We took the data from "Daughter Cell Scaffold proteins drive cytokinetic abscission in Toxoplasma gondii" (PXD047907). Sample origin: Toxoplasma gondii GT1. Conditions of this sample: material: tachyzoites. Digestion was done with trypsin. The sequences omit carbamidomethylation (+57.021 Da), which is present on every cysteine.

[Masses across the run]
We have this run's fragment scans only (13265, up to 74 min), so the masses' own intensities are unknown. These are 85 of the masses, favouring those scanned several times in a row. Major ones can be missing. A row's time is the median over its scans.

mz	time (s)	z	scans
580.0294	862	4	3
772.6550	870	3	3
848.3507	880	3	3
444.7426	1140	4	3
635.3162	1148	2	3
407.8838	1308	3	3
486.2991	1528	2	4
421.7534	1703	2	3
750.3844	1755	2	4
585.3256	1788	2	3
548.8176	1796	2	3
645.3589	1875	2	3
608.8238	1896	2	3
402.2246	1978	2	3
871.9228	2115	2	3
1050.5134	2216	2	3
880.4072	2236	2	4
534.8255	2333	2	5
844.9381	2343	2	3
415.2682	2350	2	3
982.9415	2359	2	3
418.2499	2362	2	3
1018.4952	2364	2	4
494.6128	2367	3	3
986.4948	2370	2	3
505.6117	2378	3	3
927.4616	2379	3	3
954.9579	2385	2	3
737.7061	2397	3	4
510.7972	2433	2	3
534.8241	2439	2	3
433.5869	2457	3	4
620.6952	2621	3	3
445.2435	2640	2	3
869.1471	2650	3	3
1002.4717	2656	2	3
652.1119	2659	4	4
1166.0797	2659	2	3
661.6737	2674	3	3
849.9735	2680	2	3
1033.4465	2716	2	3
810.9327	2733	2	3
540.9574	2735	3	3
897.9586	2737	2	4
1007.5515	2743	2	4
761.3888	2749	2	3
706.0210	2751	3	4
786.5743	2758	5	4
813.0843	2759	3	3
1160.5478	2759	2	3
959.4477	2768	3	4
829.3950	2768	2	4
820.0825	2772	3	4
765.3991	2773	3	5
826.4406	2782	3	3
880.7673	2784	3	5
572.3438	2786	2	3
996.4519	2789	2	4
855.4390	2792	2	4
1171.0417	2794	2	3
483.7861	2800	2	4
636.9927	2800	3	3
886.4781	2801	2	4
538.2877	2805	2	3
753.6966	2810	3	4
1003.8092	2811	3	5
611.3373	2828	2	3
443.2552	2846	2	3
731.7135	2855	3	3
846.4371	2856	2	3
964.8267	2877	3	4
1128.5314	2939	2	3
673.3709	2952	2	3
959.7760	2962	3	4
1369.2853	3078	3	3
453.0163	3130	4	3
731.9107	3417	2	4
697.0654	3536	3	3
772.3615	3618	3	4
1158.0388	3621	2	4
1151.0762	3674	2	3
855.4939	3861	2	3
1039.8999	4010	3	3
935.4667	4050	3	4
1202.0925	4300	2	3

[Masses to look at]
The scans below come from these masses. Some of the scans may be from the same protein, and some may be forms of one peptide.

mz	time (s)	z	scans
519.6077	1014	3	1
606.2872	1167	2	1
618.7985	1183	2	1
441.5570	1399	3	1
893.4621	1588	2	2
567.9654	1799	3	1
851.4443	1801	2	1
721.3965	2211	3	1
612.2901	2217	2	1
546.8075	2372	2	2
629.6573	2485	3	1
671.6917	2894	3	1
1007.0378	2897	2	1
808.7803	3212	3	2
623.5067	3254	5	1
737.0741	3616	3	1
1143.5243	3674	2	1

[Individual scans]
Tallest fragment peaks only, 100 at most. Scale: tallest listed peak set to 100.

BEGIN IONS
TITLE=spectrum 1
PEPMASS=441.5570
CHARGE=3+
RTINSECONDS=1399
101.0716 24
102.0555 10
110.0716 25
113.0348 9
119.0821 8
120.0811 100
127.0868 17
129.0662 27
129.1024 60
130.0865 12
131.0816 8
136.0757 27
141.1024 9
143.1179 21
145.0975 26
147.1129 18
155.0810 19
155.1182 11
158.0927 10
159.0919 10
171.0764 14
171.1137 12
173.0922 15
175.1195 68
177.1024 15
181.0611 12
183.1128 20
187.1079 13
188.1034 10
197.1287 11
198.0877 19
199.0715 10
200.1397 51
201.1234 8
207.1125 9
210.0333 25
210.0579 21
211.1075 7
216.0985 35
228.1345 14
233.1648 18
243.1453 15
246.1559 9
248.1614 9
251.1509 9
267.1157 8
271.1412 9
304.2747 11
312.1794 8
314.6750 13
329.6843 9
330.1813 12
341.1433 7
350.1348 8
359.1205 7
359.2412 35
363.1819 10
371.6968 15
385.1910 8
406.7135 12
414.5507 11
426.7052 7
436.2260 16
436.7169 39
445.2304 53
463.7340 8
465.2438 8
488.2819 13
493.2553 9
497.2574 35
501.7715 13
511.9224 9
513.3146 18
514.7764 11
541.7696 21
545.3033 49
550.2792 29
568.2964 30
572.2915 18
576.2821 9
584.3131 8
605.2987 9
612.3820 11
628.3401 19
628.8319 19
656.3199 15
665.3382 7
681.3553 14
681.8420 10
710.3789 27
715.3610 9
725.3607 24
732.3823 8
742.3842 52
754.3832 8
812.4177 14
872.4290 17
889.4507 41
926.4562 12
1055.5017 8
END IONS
What each peak is: {"101.0716": "imm(Q)", "102.0555": "imm(E)", "110.0716": "imm(H)", "120.0811": "imm(F)", "143.1179": "a2", "158.0927": "y1-NH3", "171.1137": "b2", "175.1195": "y1", "312.1794": "y2", "341.1433": "int GPEG", "406.7135": "y7 2+", "426.7052": "y8-NH3 2+", "436.2260": "b5-H2O", "463.7340": "y9 2+", "497.2574": "y4", "568.2964": "y5", "605.2987": "y12 2+", "715.3610": "y6", "812.4177": "y7", "926.4562": "y9", "1055.5017": "y10"}
Shortlist:
1) IGPEGGPFAGQHR [0.99]
From: valine--tRNA ligase (TGGT1_253290, S7W1N6)

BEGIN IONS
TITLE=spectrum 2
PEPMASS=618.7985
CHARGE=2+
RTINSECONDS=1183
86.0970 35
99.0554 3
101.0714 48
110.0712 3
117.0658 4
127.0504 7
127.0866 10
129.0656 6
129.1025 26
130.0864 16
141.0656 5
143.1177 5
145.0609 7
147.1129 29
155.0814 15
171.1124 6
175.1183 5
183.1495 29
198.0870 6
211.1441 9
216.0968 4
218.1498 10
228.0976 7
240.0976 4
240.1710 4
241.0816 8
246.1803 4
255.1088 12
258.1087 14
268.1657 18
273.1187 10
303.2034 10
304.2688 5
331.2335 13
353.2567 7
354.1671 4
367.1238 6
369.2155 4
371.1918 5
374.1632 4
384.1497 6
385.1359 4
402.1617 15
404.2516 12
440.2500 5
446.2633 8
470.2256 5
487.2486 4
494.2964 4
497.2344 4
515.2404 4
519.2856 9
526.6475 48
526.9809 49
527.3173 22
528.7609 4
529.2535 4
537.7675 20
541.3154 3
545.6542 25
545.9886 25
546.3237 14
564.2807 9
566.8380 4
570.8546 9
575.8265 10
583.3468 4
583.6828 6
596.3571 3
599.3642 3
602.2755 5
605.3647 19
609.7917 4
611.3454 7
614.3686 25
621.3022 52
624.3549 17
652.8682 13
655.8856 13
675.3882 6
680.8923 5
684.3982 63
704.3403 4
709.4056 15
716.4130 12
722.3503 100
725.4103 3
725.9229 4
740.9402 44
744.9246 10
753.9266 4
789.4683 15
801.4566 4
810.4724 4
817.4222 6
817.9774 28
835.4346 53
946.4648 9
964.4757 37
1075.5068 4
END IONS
What each peak is: {"86.0970": "imm(L/I)", "101.0714": "imm(Q)", "117.0658": "a2", "127.0504": "b2-H2O", "129.1025": "y1-H2O", "130.0864": "y1-NH3", "145.0609": "b2", "147.1129": "y1", "246.1803": "y2", "255.1088": "b3-H2O", "273.1187": "b3", "303.2034": "y3", "371.1918": "int QEL", "384.1497": "b4-H2O", "385.1359": "b4-NH3", "402.1617": "b4", "404.2516": "y4", "487.2486": "a5", "497.2344": "b5-H2O", "515.2404": "b5", "537.7675": "y10-H2O 2+", "564.2807": "y5", "609.7917": "precursor-H2O 2+", "621.3022": "y6", "704.3403": "y7-H2O", "722.3503": "y7", "817.4222": "y8-H2O", "835.4346": "y8", "946.4648": "y9-H2O", "964.4757": "y9", "1075.5068": "y10-NH3"}
Shortlist:
1) GSQELTGCTGVK [0.99]
From: valine--tRNA ligase (TGGT1_253290, S7W1N6)

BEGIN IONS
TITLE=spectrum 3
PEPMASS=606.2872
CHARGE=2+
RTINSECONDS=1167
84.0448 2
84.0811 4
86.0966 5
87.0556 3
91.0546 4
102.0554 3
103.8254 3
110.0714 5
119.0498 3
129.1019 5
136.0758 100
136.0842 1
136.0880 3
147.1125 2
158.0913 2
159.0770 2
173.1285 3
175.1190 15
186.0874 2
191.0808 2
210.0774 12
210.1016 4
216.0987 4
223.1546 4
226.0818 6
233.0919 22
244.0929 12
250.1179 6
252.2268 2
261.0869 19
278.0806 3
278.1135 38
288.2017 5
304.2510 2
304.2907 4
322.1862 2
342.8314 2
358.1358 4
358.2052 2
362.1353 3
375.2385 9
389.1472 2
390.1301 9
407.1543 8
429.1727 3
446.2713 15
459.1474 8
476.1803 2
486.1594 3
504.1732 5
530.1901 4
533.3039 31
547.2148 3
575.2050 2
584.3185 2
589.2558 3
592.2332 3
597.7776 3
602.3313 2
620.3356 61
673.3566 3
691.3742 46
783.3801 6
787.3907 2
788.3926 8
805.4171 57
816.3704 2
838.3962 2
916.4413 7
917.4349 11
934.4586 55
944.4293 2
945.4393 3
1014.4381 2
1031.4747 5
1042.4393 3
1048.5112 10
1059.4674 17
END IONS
What each peak is: {"84.0448": "imm(E-H2O)", "86.0966": "imm(L/I)", "87.0556": "imm(N)", "102.0554": "imm(E)", "136.0758": "imm(Y)", "158.0913": "y1-NH3", "159.0770": "int AS", "175.1190": "y1", "186.0874": "int NA", "216.0987": "int NE-CO", "226.0818": "int NE-H2O", "244.0929": "int NE", "250.1179": "a2", "261.0869": "b2-NH3", "278.1135": "b2", "288.2017": "y2", "358.1358": "int NEN", "358.2052": "y3-NH3", "375.2385": "y3", "389.1472": "b3-H2O", "390.1301": "b3-NH3", "407.1543": "b3", "429.1727": "int NENA", "446.2713": "y4", "504.1732": "b4-NH3", "533.3039": "y5", "575.2050": "b5-NH3", "592.2332": "b5", "597.7776": "precursor-NH3 2+", "602.3313": "y6-H2O", "620.3356": "y6", "673.3566": "y7-H2O", "691.3742": "y7", "788.3926": "y8-NH3", "805.4171": "y8", "916.4413": "y9-H2O", "917.4349": "y9-NH3", "934.4586": "y9", "1031.4747": "y10-NH3", "1048.5112": "y10"}
Shortlist:
1) YNENASSASLR [0.99]
From: valine--tRNA ligase (TGGT1_253290, S7W1N6)

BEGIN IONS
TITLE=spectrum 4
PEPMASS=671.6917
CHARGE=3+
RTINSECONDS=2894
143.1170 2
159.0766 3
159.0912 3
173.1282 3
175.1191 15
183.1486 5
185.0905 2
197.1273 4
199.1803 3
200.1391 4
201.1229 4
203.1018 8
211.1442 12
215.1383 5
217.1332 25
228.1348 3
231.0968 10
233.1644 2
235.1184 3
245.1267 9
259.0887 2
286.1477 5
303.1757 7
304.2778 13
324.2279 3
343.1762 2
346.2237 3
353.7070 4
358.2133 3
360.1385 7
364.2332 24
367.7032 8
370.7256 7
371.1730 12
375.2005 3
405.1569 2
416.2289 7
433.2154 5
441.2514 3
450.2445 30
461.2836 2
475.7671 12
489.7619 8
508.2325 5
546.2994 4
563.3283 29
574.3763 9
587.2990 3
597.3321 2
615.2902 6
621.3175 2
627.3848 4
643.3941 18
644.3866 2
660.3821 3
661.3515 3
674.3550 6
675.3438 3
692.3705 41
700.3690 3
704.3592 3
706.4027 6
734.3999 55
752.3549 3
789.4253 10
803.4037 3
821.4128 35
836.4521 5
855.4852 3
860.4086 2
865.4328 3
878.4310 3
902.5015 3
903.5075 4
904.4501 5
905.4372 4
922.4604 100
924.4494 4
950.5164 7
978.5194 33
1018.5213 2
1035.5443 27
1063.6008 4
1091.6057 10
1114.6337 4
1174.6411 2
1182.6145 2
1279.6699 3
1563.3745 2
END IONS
What each peak is: {"175.1191": "y1", "183.1486": "int PL-CO", "197.1273": "int IT-H2O", "199.1803": "a2", "203.1018": "int TE-CO", "211.1442": "int PL", "215.1383": "int IT", "217.1332": "int PF-CO", "231.0968": "int TE", "235.1184": "int HP", "245.1267": "int PF", "286.1477": "y2-NH3", "303.1757": "y2", "346.2237": "b3-H2O", "358.2133": "int PFI", "360.1385": "int TEE", "364.2332": "b3", "367.7032": "b6 2+", "371.1730": "int PLC", "405.1569": "int CPF", "416.2289": "b7 2+", "433.2154": "y3-NH3", "450.2445": "y3", "461.2836": "b4", "489.7619": "b8 2+", "508.2325": "int HPLC", "546.2994": "b9 2+", "563.3283": "y4", "574.3763": "b5", "615.2902": "int PLCPF", "661.3515": "b11 2+", "674.3550": "y5-H2O", "675.3438": "y5-NH3", "692.3705": "y5", "706.4027": "a6", "734.3999": "b6", "803.4037": "y6-H2O", "821.4128": "y6", "904.4501": "y7-H2O", "905.4372": "y7-NH3", "922.4604": "y7", "978.5194": "b8", "1018.5213": "y8-NH3", "1035.5443": "y8", "1091.6057": "b9", "1174.6411": "b10-H2O", "1182.6145": "y9", "1279.6699": "y10"}
Shortlist:
1) LLHPLCPFITEELFQR [0.99]
From: valine--tRNA ligase (TGGT1_253290, S7W1N6)

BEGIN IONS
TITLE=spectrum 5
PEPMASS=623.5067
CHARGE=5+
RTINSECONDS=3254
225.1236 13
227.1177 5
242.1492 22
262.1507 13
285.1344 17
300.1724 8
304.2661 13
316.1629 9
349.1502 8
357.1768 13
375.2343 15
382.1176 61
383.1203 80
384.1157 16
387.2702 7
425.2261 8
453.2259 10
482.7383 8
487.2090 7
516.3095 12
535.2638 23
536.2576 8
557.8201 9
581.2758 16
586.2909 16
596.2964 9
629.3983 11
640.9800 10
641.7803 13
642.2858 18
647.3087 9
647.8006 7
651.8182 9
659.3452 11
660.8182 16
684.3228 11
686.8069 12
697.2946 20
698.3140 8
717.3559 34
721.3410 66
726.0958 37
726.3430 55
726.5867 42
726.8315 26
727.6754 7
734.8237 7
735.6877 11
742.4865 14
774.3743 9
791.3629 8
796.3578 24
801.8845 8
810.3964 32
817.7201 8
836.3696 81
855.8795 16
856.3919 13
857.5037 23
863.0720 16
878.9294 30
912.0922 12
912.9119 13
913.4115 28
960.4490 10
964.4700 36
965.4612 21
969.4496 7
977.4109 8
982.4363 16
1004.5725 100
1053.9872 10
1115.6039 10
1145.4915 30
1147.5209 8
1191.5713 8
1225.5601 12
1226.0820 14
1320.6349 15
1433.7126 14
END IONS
What each peak is: {"262.1507": "y2", "316.1629": "int PAF", "357.1768": "int LEN", "375.2343": "y3", "453.2259": "int PAFH", "482.7383": "y7 2+", "487.2090": "int WYH", "535.2638": "y4", "586.2909": "y13 3+", "596.2964": "y9 2+", "651.8182": "y10-H2O 2+", "660.8182": "y10 2+", "697.2946": "int PAFHED", "717.3559": "y11 2+", "721.3410": "y5", "735.6877": "y16 3+", "801.8845": "y12-NH3 2+", "810.3964": "y12 2+", "836.3696": "y6", "878.9294": "y13 2+", "960.4490": "y14 2+", "964.4700": "y7", "1191.5713": "y9", "1320.6349": "y10", "1433.7126": "y11"}
Shortlist:
1) IVPAFHEDVWYHWLENIKDWCISR [0.99]
From: valine--tRNA ligase (TGGT1_253290, S7W1N6)

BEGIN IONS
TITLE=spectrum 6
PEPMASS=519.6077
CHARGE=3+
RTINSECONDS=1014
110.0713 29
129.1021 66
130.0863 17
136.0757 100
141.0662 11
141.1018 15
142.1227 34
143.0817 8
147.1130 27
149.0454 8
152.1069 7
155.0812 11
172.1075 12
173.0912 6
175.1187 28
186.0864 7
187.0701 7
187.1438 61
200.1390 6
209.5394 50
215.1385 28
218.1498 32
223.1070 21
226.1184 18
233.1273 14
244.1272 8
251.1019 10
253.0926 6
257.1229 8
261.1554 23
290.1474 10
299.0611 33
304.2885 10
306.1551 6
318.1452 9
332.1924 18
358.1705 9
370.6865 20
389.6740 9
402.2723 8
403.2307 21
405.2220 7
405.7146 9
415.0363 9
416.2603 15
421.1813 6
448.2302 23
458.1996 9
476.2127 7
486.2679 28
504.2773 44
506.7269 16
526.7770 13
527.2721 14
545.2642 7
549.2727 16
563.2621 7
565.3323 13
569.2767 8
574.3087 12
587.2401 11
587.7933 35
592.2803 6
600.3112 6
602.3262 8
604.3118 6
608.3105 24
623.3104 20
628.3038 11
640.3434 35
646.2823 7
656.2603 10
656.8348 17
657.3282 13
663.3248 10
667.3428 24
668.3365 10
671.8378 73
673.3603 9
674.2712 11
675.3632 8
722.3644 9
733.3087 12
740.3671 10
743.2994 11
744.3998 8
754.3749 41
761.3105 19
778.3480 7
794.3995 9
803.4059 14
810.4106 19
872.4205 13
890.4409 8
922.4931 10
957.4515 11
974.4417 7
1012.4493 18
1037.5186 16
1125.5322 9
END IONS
What each peak is: {"110.0713": "imm(H)", "129.1021": "y1-H2O", "130.0863": "y1-NH3", "136.0757": "imm(Y)", "147.1130": "y1", "187.1438": "a2", "200.1390": "y2-H2O", "215.1385": "b2", "218.1498": "y2", "306.1551": "int PAH", "358.1705": "int DKN", "402.2723": "y4", "421.1813": "int PAHD", "448.2302": "y12 3+", "549.2727": "int PAHDK", "565.3323": "y5", "569.2767": "b10-H2O 2+", "587.7933": "y10 2+", "623.3104": "y11 2+", "663.3248": "y6-NH3", "671.8378": "y12 2+", "722.3644": "y13 2+", "794.3995": "y7", "922.4931": "y8", "1037.5186": "y9"}
Shortlist:
1) ITPAHDKNDYAIAK [0.99]
From: valine--tRNA ligase (TGGT1_253290, S7W1N6)

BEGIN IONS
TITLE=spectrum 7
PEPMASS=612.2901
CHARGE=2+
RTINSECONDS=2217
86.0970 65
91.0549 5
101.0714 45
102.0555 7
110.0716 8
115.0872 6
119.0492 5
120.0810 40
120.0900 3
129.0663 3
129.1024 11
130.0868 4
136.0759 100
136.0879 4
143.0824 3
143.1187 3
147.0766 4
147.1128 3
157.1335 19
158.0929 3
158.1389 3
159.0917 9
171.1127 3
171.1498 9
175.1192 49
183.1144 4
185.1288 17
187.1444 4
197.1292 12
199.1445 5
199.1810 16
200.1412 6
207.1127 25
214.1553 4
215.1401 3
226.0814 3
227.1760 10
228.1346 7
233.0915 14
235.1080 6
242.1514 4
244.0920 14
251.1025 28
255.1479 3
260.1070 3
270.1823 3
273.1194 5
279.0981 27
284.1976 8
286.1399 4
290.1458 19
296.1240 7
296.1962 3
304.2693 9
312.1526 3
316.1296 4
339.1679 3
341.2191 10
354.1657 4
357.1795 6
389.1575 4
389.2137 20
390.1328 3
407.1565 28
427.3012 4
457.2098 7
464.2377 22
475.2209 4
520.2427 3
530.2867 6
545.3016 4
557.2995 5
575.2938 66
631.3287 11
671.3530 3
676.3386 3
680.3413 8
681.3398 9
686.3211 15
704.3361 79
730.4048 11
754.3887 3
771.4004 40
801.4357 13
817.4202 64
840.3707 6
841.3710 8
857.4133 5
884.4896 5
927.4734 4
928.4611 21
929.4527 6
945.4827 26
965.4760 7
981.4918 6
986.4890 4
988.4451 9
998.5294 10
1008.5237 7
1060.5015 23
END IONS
What each peak is: {"86.0970": "imm(L/I)", "101.0714": "imm(Q)", "102.0555": "imm(E)", "136.0759": "imm(Y)", "158.0929": "y1-NH3", "159.0917": "imm(W)", "175.1192": "y1", "214.1553": "int QL-CO", "242.1514": "int QL", "244.0920": "int DQ", "251.1025": "a2", "273.1194": "y2-NH3", "279.0981": "b2", "290.1458": "y2", "316.1296": "int EW", "357.1795": "int DQL", "389.2137": "y3", "390.1328": "b3-NH3", "407.1565": "b3", "464.2377": "y7-H2O 2+", "520.2427": "b4", "575.2938": "y4", "686.3211": "y5-H2O", "704.3361": "y5", "817.4202": "y6", "927.4734": "y7-H2O", "928.4611": "y7-NH3", "945.4827": "y7", "1060.5015": "y8"}
Shortlist:
1) YDQLEWVDR [0.99]
From: valine--tRNA ligase (TGGT1_253290, S7W1N6)

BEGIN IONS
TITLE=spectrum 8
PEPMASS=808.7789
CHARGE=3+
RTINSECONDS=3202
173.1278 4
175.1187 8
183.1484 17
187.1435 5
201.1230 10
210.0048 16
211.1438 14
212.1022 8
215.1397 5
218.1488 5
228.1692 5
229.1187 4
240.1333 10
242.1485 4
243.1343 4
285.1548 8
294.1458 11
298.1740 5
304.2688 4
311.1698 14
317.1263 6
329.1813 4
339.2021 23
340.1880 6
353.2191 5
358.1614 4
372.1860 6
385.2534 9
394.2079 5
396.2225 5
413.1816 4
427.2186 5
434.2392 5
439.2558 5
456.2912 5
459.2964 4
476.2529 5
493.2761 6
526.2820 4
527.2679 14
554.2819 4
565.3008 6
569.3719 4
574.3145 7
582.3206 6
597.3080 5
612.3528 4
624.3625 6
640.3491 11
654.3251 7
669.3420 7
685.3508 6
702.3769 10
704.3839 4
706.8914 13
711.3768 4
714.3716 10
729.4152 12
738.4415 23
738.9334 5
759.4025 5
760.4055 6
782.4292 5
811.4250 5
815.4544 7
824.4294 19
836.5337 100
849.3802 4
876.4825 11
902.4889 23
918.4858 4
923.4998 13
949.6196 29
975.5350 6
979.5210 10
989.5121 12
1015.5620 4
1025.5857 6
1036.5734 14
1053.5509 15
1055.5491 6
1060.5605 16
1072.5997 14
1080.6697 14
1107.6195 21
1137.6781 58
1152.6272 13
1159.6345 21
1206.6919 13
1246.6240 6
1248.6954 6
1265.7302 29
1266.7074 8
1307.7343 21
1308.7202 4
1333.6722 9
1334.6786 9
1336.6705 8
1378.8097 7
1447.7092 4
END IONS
What each peak is: {"201.1230": "y2-NH3", "218.1488": "y2", "329.1813": "y3-NH3", "439.2558": "int IDPL", "459.2964": "y4", "574.3145": "y5", "582.3206": "b6-NH3", "624.3625": "b12-H2O 2+", "685.3508": "y6-NH3", "702.3769": "y6", "714.3716": "b7", "811.4250": "b8", "815.4544": "y7", "902.4889": "y8", "1015.5620": "y9", "1053.5509": "b10", "1055.5491": "y10-NH3", "1072.5997": "y10", "1152.6272": "b11", "1159.6345": "y11", "1248.6954": "b12-NH3", "1265.7302": "b12"}
Shortlist:
1) SKGNVIDPLEVISGISLQDLQAK [0.99]
From: valine--tRNA ligase (TGGT1_253290, S7W1N6)

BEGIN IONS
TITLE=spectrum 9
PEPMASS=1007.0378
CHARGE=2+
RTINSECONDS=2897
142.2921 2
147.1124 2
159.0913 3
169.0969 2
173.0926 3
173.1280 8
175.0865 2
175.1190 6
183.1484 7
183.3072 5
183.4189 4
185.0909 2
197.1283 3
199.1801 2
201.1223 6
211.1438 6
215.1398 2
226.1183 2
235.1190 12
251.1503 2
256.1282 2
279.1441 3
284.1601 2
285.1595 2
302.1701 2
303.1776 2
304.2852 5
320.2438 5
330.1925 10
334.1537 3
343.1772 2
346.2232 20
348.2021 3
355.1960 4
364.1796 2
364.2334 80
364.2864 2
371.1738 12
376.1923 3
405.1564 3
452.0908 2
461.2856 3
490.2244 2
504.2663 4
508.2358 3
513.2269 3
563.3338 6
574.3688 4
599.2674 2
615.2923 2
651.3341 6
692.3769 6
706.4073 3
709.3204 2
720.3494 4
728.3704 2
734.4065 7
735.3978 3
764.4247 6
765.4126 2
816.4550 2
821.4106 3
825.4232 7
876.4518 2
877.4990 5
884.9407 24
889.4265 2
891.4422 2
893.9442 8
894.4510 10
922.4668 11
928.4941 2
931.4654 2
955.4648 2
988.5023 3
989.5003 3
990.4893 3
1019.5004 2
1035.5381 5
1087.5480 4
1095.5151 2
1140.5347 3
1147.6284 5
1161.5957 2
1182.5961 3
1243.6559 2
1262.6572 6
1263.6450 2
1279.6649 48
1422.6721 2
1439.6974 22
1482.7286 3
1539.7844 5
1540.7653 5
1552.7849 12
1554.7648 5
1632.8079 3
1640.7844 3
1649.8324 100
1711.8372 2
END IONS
Same neutral mass as scan 4, in a different charge state and at about the same time. Recurring here: that scan's y2, y4, y5, y6, y7, y8, y9 and y10.
What each peak is: {"175.1190": "y1", "183.1484": "int PL-CO", "197.1283": "int IT-H2O", "199.1801": "a2", "211.1438": "int PL", "215.1398": "int IT", "235.1190": "int HP", "251.1503": "int LH", "303.1776": "y2", "346.2232": "b3-H2O", "348.2021": "int LHP", "364.2334": "b3", "371.1738": "int PLC", "405.1564": "int CPF", "461.2856": "b4", "508.2358": "int HPLC", "563.3338": "y4", "574.3688": "b5", "615.2923": "int PLCPF", "692.3769": "y5", "706.4073": "a6", "720.3494": "y11 2+", "734.4065": "b6", "821.4106": "y6", "825.4232": "y13 2+", "884.9407": "y14-H2O 2+", "893.9442": "y14 2+", "894.4510": "y14 2+ iso1", "922.4668": "y7", "1035.5381": "y8", "1182.5961": "y9", "1262.6572": "y10-NH3", "1279.6649": "y10", "1422.6721": "y11-NH3", "1439.6974": "y11", "1552.7849": "y12", "1632.8079": "y13-NH3", "1649.8324": "y13"}
Shortlist:
1) LLHPLCPFITEELFQR [0.99]
From: valine--tRNA ligase (TGGT1_253290, S7W1N6)

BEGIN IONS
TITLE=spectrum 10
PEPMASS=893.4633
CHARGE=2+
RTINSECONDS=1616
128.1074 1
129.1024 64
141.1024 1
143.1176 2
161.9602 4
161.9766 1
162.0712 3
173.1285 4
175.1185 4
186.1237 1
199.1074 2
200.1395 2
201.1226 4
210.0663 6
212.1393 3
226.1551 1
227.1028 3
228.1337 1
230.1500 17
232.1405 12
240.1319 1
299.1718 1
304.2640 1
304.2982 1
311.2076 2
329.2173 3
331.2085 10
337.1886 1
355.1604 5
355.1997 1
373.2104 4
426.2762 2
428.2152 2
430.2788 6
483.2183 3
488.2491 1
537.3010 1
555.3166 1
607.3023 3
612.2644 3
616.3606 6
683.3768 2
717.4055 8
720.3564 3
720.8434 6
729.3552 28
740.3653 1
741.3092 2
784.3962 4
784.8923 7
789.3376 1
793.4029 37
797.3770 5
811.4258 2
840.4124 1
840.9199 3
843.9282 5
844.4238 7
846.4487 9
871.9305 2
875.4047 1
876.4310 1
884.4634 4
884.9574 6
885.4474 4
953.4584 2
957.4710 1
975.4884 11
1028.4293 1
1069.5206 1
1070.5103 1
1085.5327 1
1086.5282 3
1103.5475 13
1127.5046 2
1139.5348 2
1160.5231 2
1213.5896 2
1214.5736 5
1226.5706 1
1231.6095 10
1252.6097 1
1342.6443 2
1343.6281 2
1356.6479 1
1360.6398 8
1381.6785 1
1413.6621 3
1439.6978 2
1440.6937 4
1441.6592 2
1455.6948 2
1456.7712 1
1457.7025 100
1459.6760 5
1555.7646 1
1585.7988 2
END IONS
What each peak is: {"173.1285": "a2", "175.1185": "y1", "199.1074": "int PE-CO", "201.1226": "b2", "212.1393": "int TK-H2O", "226.1551": "int KP", "227.1028": "int PE", "230.1500": "int TK", "232.1405": "y2", "311.2076": "b3-H2O", "329.2173": "b3", "331.2085": "y3", "337.1886": "int KPE-H2O", "355.1604": "int PEQ", "355.1997": "int KPE", "426.2762": "b4", "430.2788": "y4", "483.2183": "int PEQQ", "488.2491": "y8 2+", "537.3010": "b5-H2O", "555.3166": "b5", "607.3023": "y10-H2O 2+", "612.2644": "int PEQQE", "616.3606": "y5", "683.3768": "b6", "717.4055": "y6", "720.3564": "y12-H2O 2+", "720.8434": "y12-NH3 2+", "729.3552": "y12 2+", "741.3092": "int PEQQEE", "784.3962": "y13-H2O 2+", "784.8923": "y13-NH3 2+", "793.4029": "y13 2+", "811.4258": "b7", "843.9282": "y14 2+", "844.4238": "y14 2+ iso1", "846.4487": "y7", "884.4634": "precursor-H2O 2+", "884.9574": "precursor-NH3 2+", "957.4710": "y8-H2O", "975.4884": "y8", "1069.5206": "b9", "1085.5327": "y9-H2O", "1086.5282": "y9-NH3", "1103.5475": "y9", "1213.5896": "y10-H2O", "1214.5736": "y10-NH3", "1231.6095": "y10", "1342.6443": "y11-H2O", "1343.6281": "y11-NH3", "1356.6479": "b11", "1360.6398": "y11", "1439.6978": "y12-H2O", "1440.6937": "y12-NH3", "1455.6948": "b12", "1457.7025": "y12", "1585.7988": "y13"}
Shortlist:
1) VTKPEQQEETWVVGR [0.99]
From: valine--tRNA ligase (TGGT1_253290, S7W1N6)

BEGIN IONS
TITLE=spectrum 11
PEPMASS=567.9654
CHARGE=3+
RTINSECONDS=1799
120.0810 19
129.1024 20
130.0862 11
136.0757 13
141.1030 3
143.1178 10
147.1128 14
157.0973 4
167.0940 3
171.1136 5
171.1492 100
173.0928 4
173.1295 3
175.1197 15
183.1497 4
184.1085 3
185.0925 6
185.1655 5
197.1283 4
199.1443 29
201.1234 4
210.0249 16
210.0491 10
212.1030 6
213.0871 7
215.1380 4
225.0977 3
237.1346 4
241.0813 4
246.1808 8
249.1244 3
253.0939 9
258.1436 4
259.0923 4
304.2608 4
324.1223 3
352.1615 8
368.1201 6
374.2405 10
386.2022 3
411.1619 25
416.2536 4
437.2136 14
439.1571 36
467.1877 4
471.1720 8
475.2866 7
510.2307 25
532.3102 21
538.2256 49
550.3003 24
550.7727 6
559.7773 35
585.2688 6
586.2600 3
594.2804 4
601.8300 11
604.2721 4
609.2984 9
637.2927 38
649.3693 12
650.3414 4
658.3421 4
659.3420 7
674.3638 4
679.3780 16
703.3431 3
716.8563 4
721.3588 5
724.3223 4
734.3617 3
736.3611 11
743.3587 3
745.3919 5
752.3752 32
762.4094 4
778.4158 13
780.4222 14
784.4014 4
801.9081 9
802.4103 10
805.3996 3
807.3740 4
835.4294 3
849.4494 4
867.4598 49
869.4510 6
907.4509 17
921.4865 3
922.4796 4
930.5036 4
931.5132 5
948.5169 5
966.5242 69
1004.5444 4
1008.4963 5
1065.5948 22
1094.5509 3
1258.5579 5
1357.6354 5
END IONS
What each peak is: {"120.0810": "imm(F)", "129.1024": "y1-H2O", "130.0862": "y1-NH3", "143.1178": "int VA-CO", "147.1128": "y1", "171.1136": "int VA", "171.1492": "a2", "199.1443": "b2", "225.0977": "int DH-CO", "237.1346": "int HV", "246.1808": "y2", "249.1244": "int TF", "253.0939": "int DH", "258.1436": "y6-NH3 2+", "352.1615": "int DHV", "368.1201": "int DDH", "374.2405": "y4", "439.1571": "int ADDH", "467.1877": "int DDHV", "475.2866": "y5", "532.3102": "y6", "601.8300": "y12 2+", "609.2984": "a6", "637.2927": "b6", "650.3414": "y13-H2O 2+", "659.3420": "y13 2+", "679.3780": "y7", "716.8563": "y14 2+", "736.3611": "b7", "752.3752": "y15 2+", "762.4094": "y8-H2O", "780.4222": "y8", "801.9081": "y16 2+", "802.4103": "y16 2+ iso1", "835.4294": "b8", "849.4494": "y9-H2O", "867.4598": "y9", "948.5169": "y10-H2O", "966.5242": "y10", "1065.5948": "y11"}
Shortlist:
1) VVADDHVVSTFGTGAVK [0.99]
From: valine--tRNA ligase (TGGT1_253290, S7W1N6)

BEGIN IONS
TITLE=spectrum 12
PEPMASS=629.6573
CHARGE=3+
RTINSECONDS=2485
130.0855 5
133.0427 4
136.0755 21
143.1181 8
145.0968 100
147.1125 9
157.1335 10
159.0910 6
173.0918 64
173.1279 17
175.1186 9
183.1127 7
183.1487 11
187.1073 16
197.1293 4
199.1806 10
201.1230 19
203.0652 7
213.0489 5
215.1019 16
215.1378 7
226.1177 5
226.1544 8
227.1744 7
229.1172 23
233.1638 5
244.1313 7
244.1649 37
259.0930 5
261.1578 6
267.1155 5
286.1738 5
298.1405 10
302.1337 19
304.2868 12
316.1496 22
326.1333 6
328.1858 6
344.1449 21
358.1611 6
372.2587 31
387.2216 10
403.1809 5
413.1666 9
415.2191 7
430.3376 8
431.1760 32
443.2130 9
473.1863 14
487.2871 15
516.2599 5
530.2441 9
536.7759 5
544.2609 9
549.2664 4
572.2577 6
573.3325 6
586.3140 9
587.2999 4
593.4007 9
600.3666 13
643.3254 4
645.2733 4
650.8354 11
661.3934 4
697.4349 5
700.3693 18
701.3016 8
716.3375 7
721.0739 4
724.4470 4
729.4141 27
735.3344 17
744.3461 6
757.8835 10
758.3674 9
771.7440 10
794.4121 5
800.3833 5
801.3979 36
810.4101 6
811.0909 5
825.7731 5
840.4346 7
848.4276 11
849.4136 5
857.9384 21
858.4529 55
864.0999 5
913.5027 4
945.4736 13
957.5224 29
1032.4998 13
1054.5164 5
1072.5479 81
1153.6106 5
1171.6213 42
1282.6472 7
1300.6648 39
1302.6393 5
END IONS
What each peak is: {"130.0855": "y1-NH3", "145.0968": "a2", "147.1125": "y1", "173.0918": "b2", "173.1279": "int IS-CO", "183.1127": "int IS-H2O", "187.1073": "int DV-CO", "201.1230": "int IS", "203.0652": "int SD", "215.1019": "int DV", "226.1544": "y2-H2O", "229.1172": "int VE", "244.1649": "y2", "259.0930": "int EE", "286.1738": "b3", "298.1405": "int ISD-H2O", "302.1337": "int SDV", "316.1496": "int ISD", "326.1333": "int DVE-H2O", "328.1858": "int VEV", "344.1449": "int DVE", "358.1611": "int VEE", "372.2587": "y3", "415.2191": "int ISDV", "431.1760": "int SDVE", "443.2130": "int DVEV", "473.1863": "int DVEE", "487.2871": "y4", "536.7759": "y9 2+", "586.3140": "y10 2+", "587.2999": "b6", "600.3666": "y5", "650.8354": "y11 2+", "700.3693": "y12 2+", "716.3375": "b7", "729.4141": "y6", "757.8835": "y13 2+", "801.3979": "y14 2+", "840.4346": "y7-H2O", "849.4136": "y15-NH3 2+", "857.9384": "y15 2+", "858.4529": "y7", "957.5224": "y8", "1072.5479": "y9", "1153.6106": "y10-H2O", "1171.6213": "y10", "1282.6472": "y11-H2O", "1300.6648": "y11"}
Shortlist:
1) TAISDVEVDVEEIDKPK [0.99]
From: valine--tRNA ligase (TGGT1_253290, S7W1N6)

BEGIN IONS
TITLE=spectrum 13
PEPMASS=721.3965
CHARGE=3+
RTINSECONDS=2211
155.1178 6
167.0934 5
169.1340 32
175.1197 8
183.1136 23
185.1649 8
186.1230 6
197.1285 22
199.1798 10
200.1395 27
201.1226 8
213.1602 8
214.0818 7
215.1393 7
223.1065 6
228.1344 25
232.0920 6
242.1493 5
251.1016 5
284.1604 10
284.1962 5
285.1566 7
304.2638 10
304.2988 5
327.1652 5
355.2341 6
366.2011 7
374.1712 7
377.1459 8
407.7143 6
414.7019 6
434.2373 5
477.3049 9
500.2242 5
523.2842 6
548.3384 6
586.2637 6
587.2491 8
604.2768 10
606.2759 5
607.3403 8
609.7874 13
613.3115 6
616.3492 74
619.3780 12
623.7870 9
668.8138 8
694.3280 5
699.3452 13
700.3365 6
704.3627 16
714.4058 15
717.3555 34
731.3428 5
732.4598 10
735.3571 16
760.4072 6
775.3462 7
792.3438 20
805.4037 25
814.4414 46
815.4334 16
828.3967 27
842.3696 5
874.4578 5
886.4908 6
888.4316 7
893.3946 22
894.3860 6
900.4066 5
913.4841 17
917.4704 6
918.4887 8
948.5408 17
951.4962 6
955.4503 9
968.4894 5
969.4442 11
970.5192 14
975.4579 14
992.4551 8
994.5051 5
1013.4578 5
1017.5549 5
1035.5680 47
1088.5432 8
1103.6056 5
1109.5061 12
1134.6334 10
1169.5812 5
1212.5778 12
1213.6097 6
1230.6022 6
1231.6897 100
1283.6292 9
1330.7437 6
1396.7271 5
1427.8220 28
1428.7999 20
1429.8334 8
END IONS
What each peak is: {"200.1395": "a2", "214.0818": "int SGS-H2O", "228.1344": "b2", "232.0920": "int SGS", "284.1604": "int PVS", "374.1712": "b3-NH3", "477.3049": "y4", "548.3384": "y5", "604.2768": "b6-H2O", "607.3403": "y12-H2O 2+", "616.3492": "y12 2+", "619.3780": "y6", "714.4058": "y14 2+", "717.3555": "b7-H2O", "732.4598": "y7", "735.3571": "b7", "886.4908": "y18 2+", "913.4841": "b9-H2O", "948.5408": "y9", "1017.5549": "y20 2+", "1035.5680": "y10", "1134.6334": "y11", "1231.6897": "y12", "1330.7437": "y13", "1427.8220": "y14"}
Shortlist:
1) QVYSGSLPVPVSSELAATTKK [0.99]
From: valine--tRNA ligase (TGGT1_253290, S7W1N6)

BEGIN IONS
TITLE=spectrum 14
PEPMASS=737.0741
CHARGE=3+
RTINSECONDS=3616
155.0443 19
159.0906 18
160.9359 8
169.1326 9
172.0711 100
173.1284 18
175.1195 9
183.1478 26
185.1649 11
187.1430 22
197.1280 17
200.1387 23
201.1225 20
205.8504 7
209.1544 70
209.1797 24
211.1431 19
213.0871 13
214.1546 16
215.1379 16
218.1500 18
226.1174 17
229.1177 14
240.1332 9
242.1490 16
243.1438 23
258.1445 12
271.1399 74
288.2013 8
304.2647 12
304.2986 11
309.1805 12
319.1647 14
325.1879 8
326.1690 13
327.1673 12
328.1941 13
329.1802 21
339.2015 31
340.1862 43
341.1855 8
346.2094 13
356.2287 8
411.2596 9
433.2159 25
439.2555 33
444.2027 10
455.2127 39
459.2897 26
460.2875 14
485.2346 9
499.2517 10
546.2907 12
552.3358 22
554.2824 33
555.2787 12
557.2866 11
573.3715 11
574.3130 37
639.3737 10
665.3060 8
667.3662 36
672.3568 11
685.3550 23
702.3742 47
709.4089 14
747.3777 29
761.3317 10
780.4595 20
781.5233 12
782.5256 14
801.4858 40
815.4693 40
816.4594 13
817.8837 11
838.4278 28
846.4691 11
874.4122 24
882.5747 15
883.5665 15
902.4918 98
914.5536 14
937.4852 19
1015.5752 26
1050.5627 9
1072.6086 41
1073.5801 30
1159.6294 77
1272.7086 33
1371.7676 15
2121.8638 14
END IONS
Compared with scan 8, this peptide measures about 215.11 Da lighter. Shared peaks include scan 8's y4, y5, y6, y7, y8, y9, y10 and y11. Shifted by that mass: that scan's b7 to 499.2517 (b5 here), b10 to 838.4278 (b8 here).
What each peak is: {"155.0443": "b2-NH3", "172.0711": "b2", "183.1478": "int PL-CO", "200.1387": "y2-H2O", "201.1225": "y2-NH3", "211.1431": "int PL", "213.0871": "int DP", "214.1546": "int LQ-CO", "218.1500": "y2", "229.1177": "int ID", "240.1332": "int ISG-H2O", "242.1490": "int LQ", "243.1438": "a3", "258.1445": "int ISG", "271.1399": "b3", "326.1690": "int IDP", "328.1941": "y3-H2O", "329.1802": "y3-NH3", "340.1862": "int PLE", "346.2094": "y3", "439.2555": "int IDPL", "455.2127": "int DPLE", "459.2897": "y4", "485.2346": "int QDLQ", "499.2517": "b5", "552.3358": "int PLEVI", "557.2866": "y5-NH3", "574.3130": "y5", "639.3737": "int PLEVIS", "685.3550": "y6-NH3", "702.3742": "y6", "815.4693": "y7", "838.4278": "b8", "902.4918": "y8", "937.4852": "b9", "1015.5752": "y9", "1050.5627": "b10", "1072.6086": "y10", "1159.6294": "y11", "1272.7086": "y12", "1371.7676": "y13"}
Shortlist:
1) GNVIDPLEVISGISLQDLQAK [0.99]
From: valine--tRNA ligase (TGGT1_253290, S7W1N6)

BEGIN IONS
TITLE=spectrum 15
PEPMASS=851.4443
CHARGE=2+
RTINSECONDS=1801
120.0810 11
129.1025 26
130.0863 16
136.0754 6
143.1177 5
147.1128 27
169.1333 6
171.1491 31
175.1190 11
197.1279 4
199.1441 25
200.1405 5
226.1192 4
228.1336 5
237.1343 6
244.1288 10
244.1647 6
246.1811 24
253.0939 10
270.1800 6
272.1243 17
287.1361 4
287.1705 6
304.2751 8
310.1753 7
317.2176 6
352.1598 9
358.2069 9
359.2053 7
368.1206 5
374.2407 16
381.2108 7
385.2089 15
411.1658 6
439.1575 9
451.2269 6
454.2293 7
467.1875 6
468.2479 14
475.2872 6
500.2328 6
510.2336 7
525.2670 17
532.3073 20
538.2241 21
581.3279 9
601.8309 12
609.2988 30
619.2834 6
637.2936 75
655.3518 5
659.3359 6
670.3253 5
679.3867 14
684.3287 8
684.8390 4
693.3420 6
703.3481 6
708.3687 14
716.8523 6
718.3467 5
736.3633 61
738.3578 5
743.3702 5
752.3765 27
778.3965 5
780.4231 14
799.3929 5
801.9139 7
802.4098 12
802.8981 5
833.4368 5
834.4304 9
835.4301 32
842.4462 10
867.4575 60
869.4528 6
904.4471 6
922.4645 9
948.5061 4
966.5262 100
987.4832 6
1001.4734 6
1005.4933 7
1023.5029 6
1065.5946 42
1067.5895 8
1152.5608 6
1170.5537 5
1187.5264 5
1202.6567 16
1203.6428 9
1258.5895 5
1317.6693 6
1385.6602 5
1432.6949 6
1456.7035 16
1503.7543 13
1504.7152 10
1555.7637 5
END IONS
The same neutral mass as scan 11, at another charge and at about the same time. Shared peaks include scan 11's y9, y10, y11, y12 2+, y13 2+, y14 2+, y15 2+ and y16 2+.
What each peak is: {"120.0810": "imm(F)", "129.1025": "y1-H2O", "130.0863": "y1-NH3", "147.1128": "y1", "171.1491": "a2", "199.1441": "b2", "228.1336": "int GAV", "237.1343": "int HV", "246.1811": "y2", "253.0939": "int DH", "270.1800": "b3", "287.1361": "int GTGA", "317.2176": "y3", "352.1598": "int DHV", "368.1206": "int DDH", "374.2407": "y4", "385.2089": "b4", "439.1575": "int ADDH", "451.2269": "int DHVV", "467.1875": "int DDHV", "475.2872": "y5", "500.2328": "b5", "532.3073": "y6", "601.8309": "y12 2+", "609.2988": "a6", "619.2834": "b6-H2O", "637.2936": "b6", "659.3359": "y13 2+", "679.3867": "y7", "684.3287": "b14-H2O 2+", "693.3420": "b14 2+", "708.3687": "a7", "716.8523": "y14 2+", "718.3467": "b7-H2O", "736.3633": "b7", "743.3702": "y15-H2O 2+", "752.3765": "y15 2+", "778.3965": "b16 2+", "780.4231": "y8", "801.9139": "y16 2+", "802.4098": "y16 2+ iso1", "835.4301": "b8", "842.4462": "precursor-H2O 2+", "867.4575": "y9", "904.4471": "b9-H2O", "922.4645": "b9", "948.5061": "y10-H2O", "966.5262": "y10", "1005.4933": "b10-H2O", "1023.5029": "b10", "1065.5946": "y11", "1152.5608": "b11-H2O", "1202.6567": "y12", "1317.6693": "y13", "1385.6602": "b14", "1432.6949": "y14", "1456.7035": "b15", "1503.7543": "y15", "1555.7637": "b16"}
Shortlist:
1) VVADDHVVSTFGTGAVK [0.99]
From: valine--tRNA ligase (TGGT1_253290, S7W1N6)

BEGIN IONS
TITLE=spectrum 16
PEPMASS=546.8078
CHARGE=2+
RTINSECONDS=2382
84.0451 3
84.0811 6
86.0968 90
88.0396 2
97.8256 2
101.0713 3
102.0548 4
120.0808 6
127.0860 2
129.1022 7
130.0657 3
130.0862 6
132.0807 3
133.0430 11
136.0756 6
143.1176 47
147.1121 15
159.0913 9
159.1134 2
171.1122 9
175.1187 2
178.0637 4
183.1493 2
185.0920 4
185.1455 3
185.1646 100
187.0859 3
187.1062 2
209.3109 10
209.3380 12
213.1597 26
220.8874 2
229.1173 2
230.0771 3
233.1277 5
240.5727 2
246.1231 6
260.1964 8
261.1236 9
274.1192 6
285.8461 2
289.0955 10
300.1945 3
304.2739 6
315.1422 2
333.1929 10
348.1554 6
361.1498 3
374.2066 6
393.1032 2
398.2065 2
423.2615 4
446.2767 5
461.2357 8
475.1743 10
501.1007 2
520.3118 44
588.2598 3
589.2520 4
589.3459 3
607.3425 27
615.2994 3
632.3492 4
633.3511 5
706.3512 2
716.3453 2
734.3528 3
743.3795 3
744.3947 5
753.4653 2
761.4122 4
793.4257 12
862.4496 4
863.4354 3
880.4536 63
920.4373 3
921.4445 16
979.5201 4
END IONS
What each peak is: {"84.0811": "imm(K-NH3)", "86.0968": "imm(L/I)", "129.1022": "y1-H2O", "130.0862": "y1-NH3", "136.0756": "imm(Y)", "147.1121": "y1", "159.0913": "imm(W)", "159.1134": "int VS-CO", "185.0920": "int SP", "185.1646": "a2", "187.1062": "int VS", "213.1597": "b2", "233.1277": "int PY-CO", "246.1231": "int SW-CO", "260.1964": "y2", "261.1236": "int PY", "274.1192": "int SW", "300.1945": "b3", "348.1554": "int SPY", "361.1498": "int SWS", "374.2066": "int PYL", "423.2615": "y3", "461.2357": "int SPYL", "520.3118": "y4", "607.3425": "y5", "793.4257": "y6", "862.4496": "y7-H2O", "863.4354": "y7-NH3", "880.4536": "y7", "979.5201": "y8"}
Shortlist:
1) LVSWSPYLK [0.99]
From: valine--tRNA ligase (TGGT1_253290, S7W1N6)

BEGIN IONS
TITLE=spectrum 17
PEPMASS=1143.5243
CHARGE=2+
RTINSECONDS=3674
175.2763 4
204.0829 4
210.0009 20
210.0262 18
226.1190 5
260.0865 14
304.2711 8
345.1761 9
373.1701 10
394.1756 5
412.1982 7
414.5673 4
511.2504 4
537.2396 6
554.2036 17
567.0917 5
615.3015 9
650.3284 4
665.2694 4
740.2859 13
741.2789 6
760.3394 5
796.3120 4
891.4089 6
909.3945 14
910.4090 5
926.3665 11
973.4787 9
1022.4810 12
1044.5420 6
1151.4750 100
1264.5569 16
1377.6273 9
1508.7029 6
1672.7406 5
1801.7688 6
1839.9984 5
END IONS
What each peak is: {"226.1190": "int PQ", "260.0865": "b3", "345.1761": "a4", "373.1701": "b4", "394.1756": "y3", "412.1982": "int PQW", "537.2396": "int IEYM", "554.2036": "y4", "615.3015": "b6", "740.2859": "y5", "760.3394": "b7-H2O", "909.3945": "b8", "926.3665": "y6", "1022.4810": "b9", "1151.4750": "y8", "1264.5569": "y9", "1377.6273": "y10", "1508.7029": "y11"}
Shortlist:
1) SGDIIEYMLIPQWWCSCK [0.99]
From: valine--tRNA ligase (TGGT1_253290, S7W1N6)

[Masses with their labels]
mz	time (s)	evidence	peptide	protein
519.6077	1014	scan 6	ITPAHDKNDYAIAK	valine--tRNA ligase (S7W1N6)
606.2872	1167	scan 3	YNENASSASLR	valine--tRNA ligase (S7W1N6)
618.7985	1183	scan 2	GSQELTGCTGVK	valine--tRNA ligase (S7W1N6)
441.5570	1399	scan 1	IGPEGGPFAGQHR	valine--tRNA ligase (S7W1N6)
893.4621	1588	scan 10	VTKPEQQEETWVVGR	valine--tRNA ligase (S7W1N6)
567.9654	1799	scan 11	VVADDHVVSTFGTGAVK	valine--tRNA ligase (S7W1N6)
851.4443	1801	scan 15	VVADDHVVSTFGTGAVK	valine--tRNA ligase (S7W1N6)
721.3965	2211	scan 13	QVYSGSLPVPVSSELAATTKK	valine--tRNA ligase (S7W1N6)
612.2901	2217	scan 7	YDQLEWVDR	valine--tRNA ligase (S7W1N6)
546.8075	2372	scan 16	LVSWSPYLK	valine--tRNA ligase (S7W1N6)
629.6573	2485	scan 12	TAISDVEVDVEEIDKPK	valine--tRNA ligase (S7W1N6)
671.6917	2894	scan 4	LLHPLCPFITEELFQR	valine--tRNA ligase (S7W1N6)
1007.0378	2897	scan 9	LLHPLCPFITEELFQR	valine--tRNA ligase (S7W1N6)
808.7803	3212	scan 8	SKGNVIDPLEVISGISLQDLQAK	valine--tRNA ligase (S7W1N6)
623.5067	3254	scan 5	IVPAFHEDVWYHWLENIKDWCISR	valine--tRNA ligase (S7W1N6)
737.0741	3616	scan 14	GNVIDPLEVISGISLQDLQAK	valine--tRNA ligase (S7W1N6)
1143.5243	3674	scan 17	SGDIIEYMLIPQWWCSCK	valine--tRNA ligase (S7W1N6)

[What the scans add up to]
- Scans 1, 2, 3, 4, 5, 6, 7, 8, 9, 10, 11, 12, 13, 14, 15, 16 and 17: 15 peptides of valine--tRNA ligase (TGGT1_253290, S7W1N6). These scans cover residues 99-119, 260-285, 359-389, 405-417, 452-469, 486-509, 522-536, 645-667, 781-801, 889-904 and 974-984 of its 1106 residues.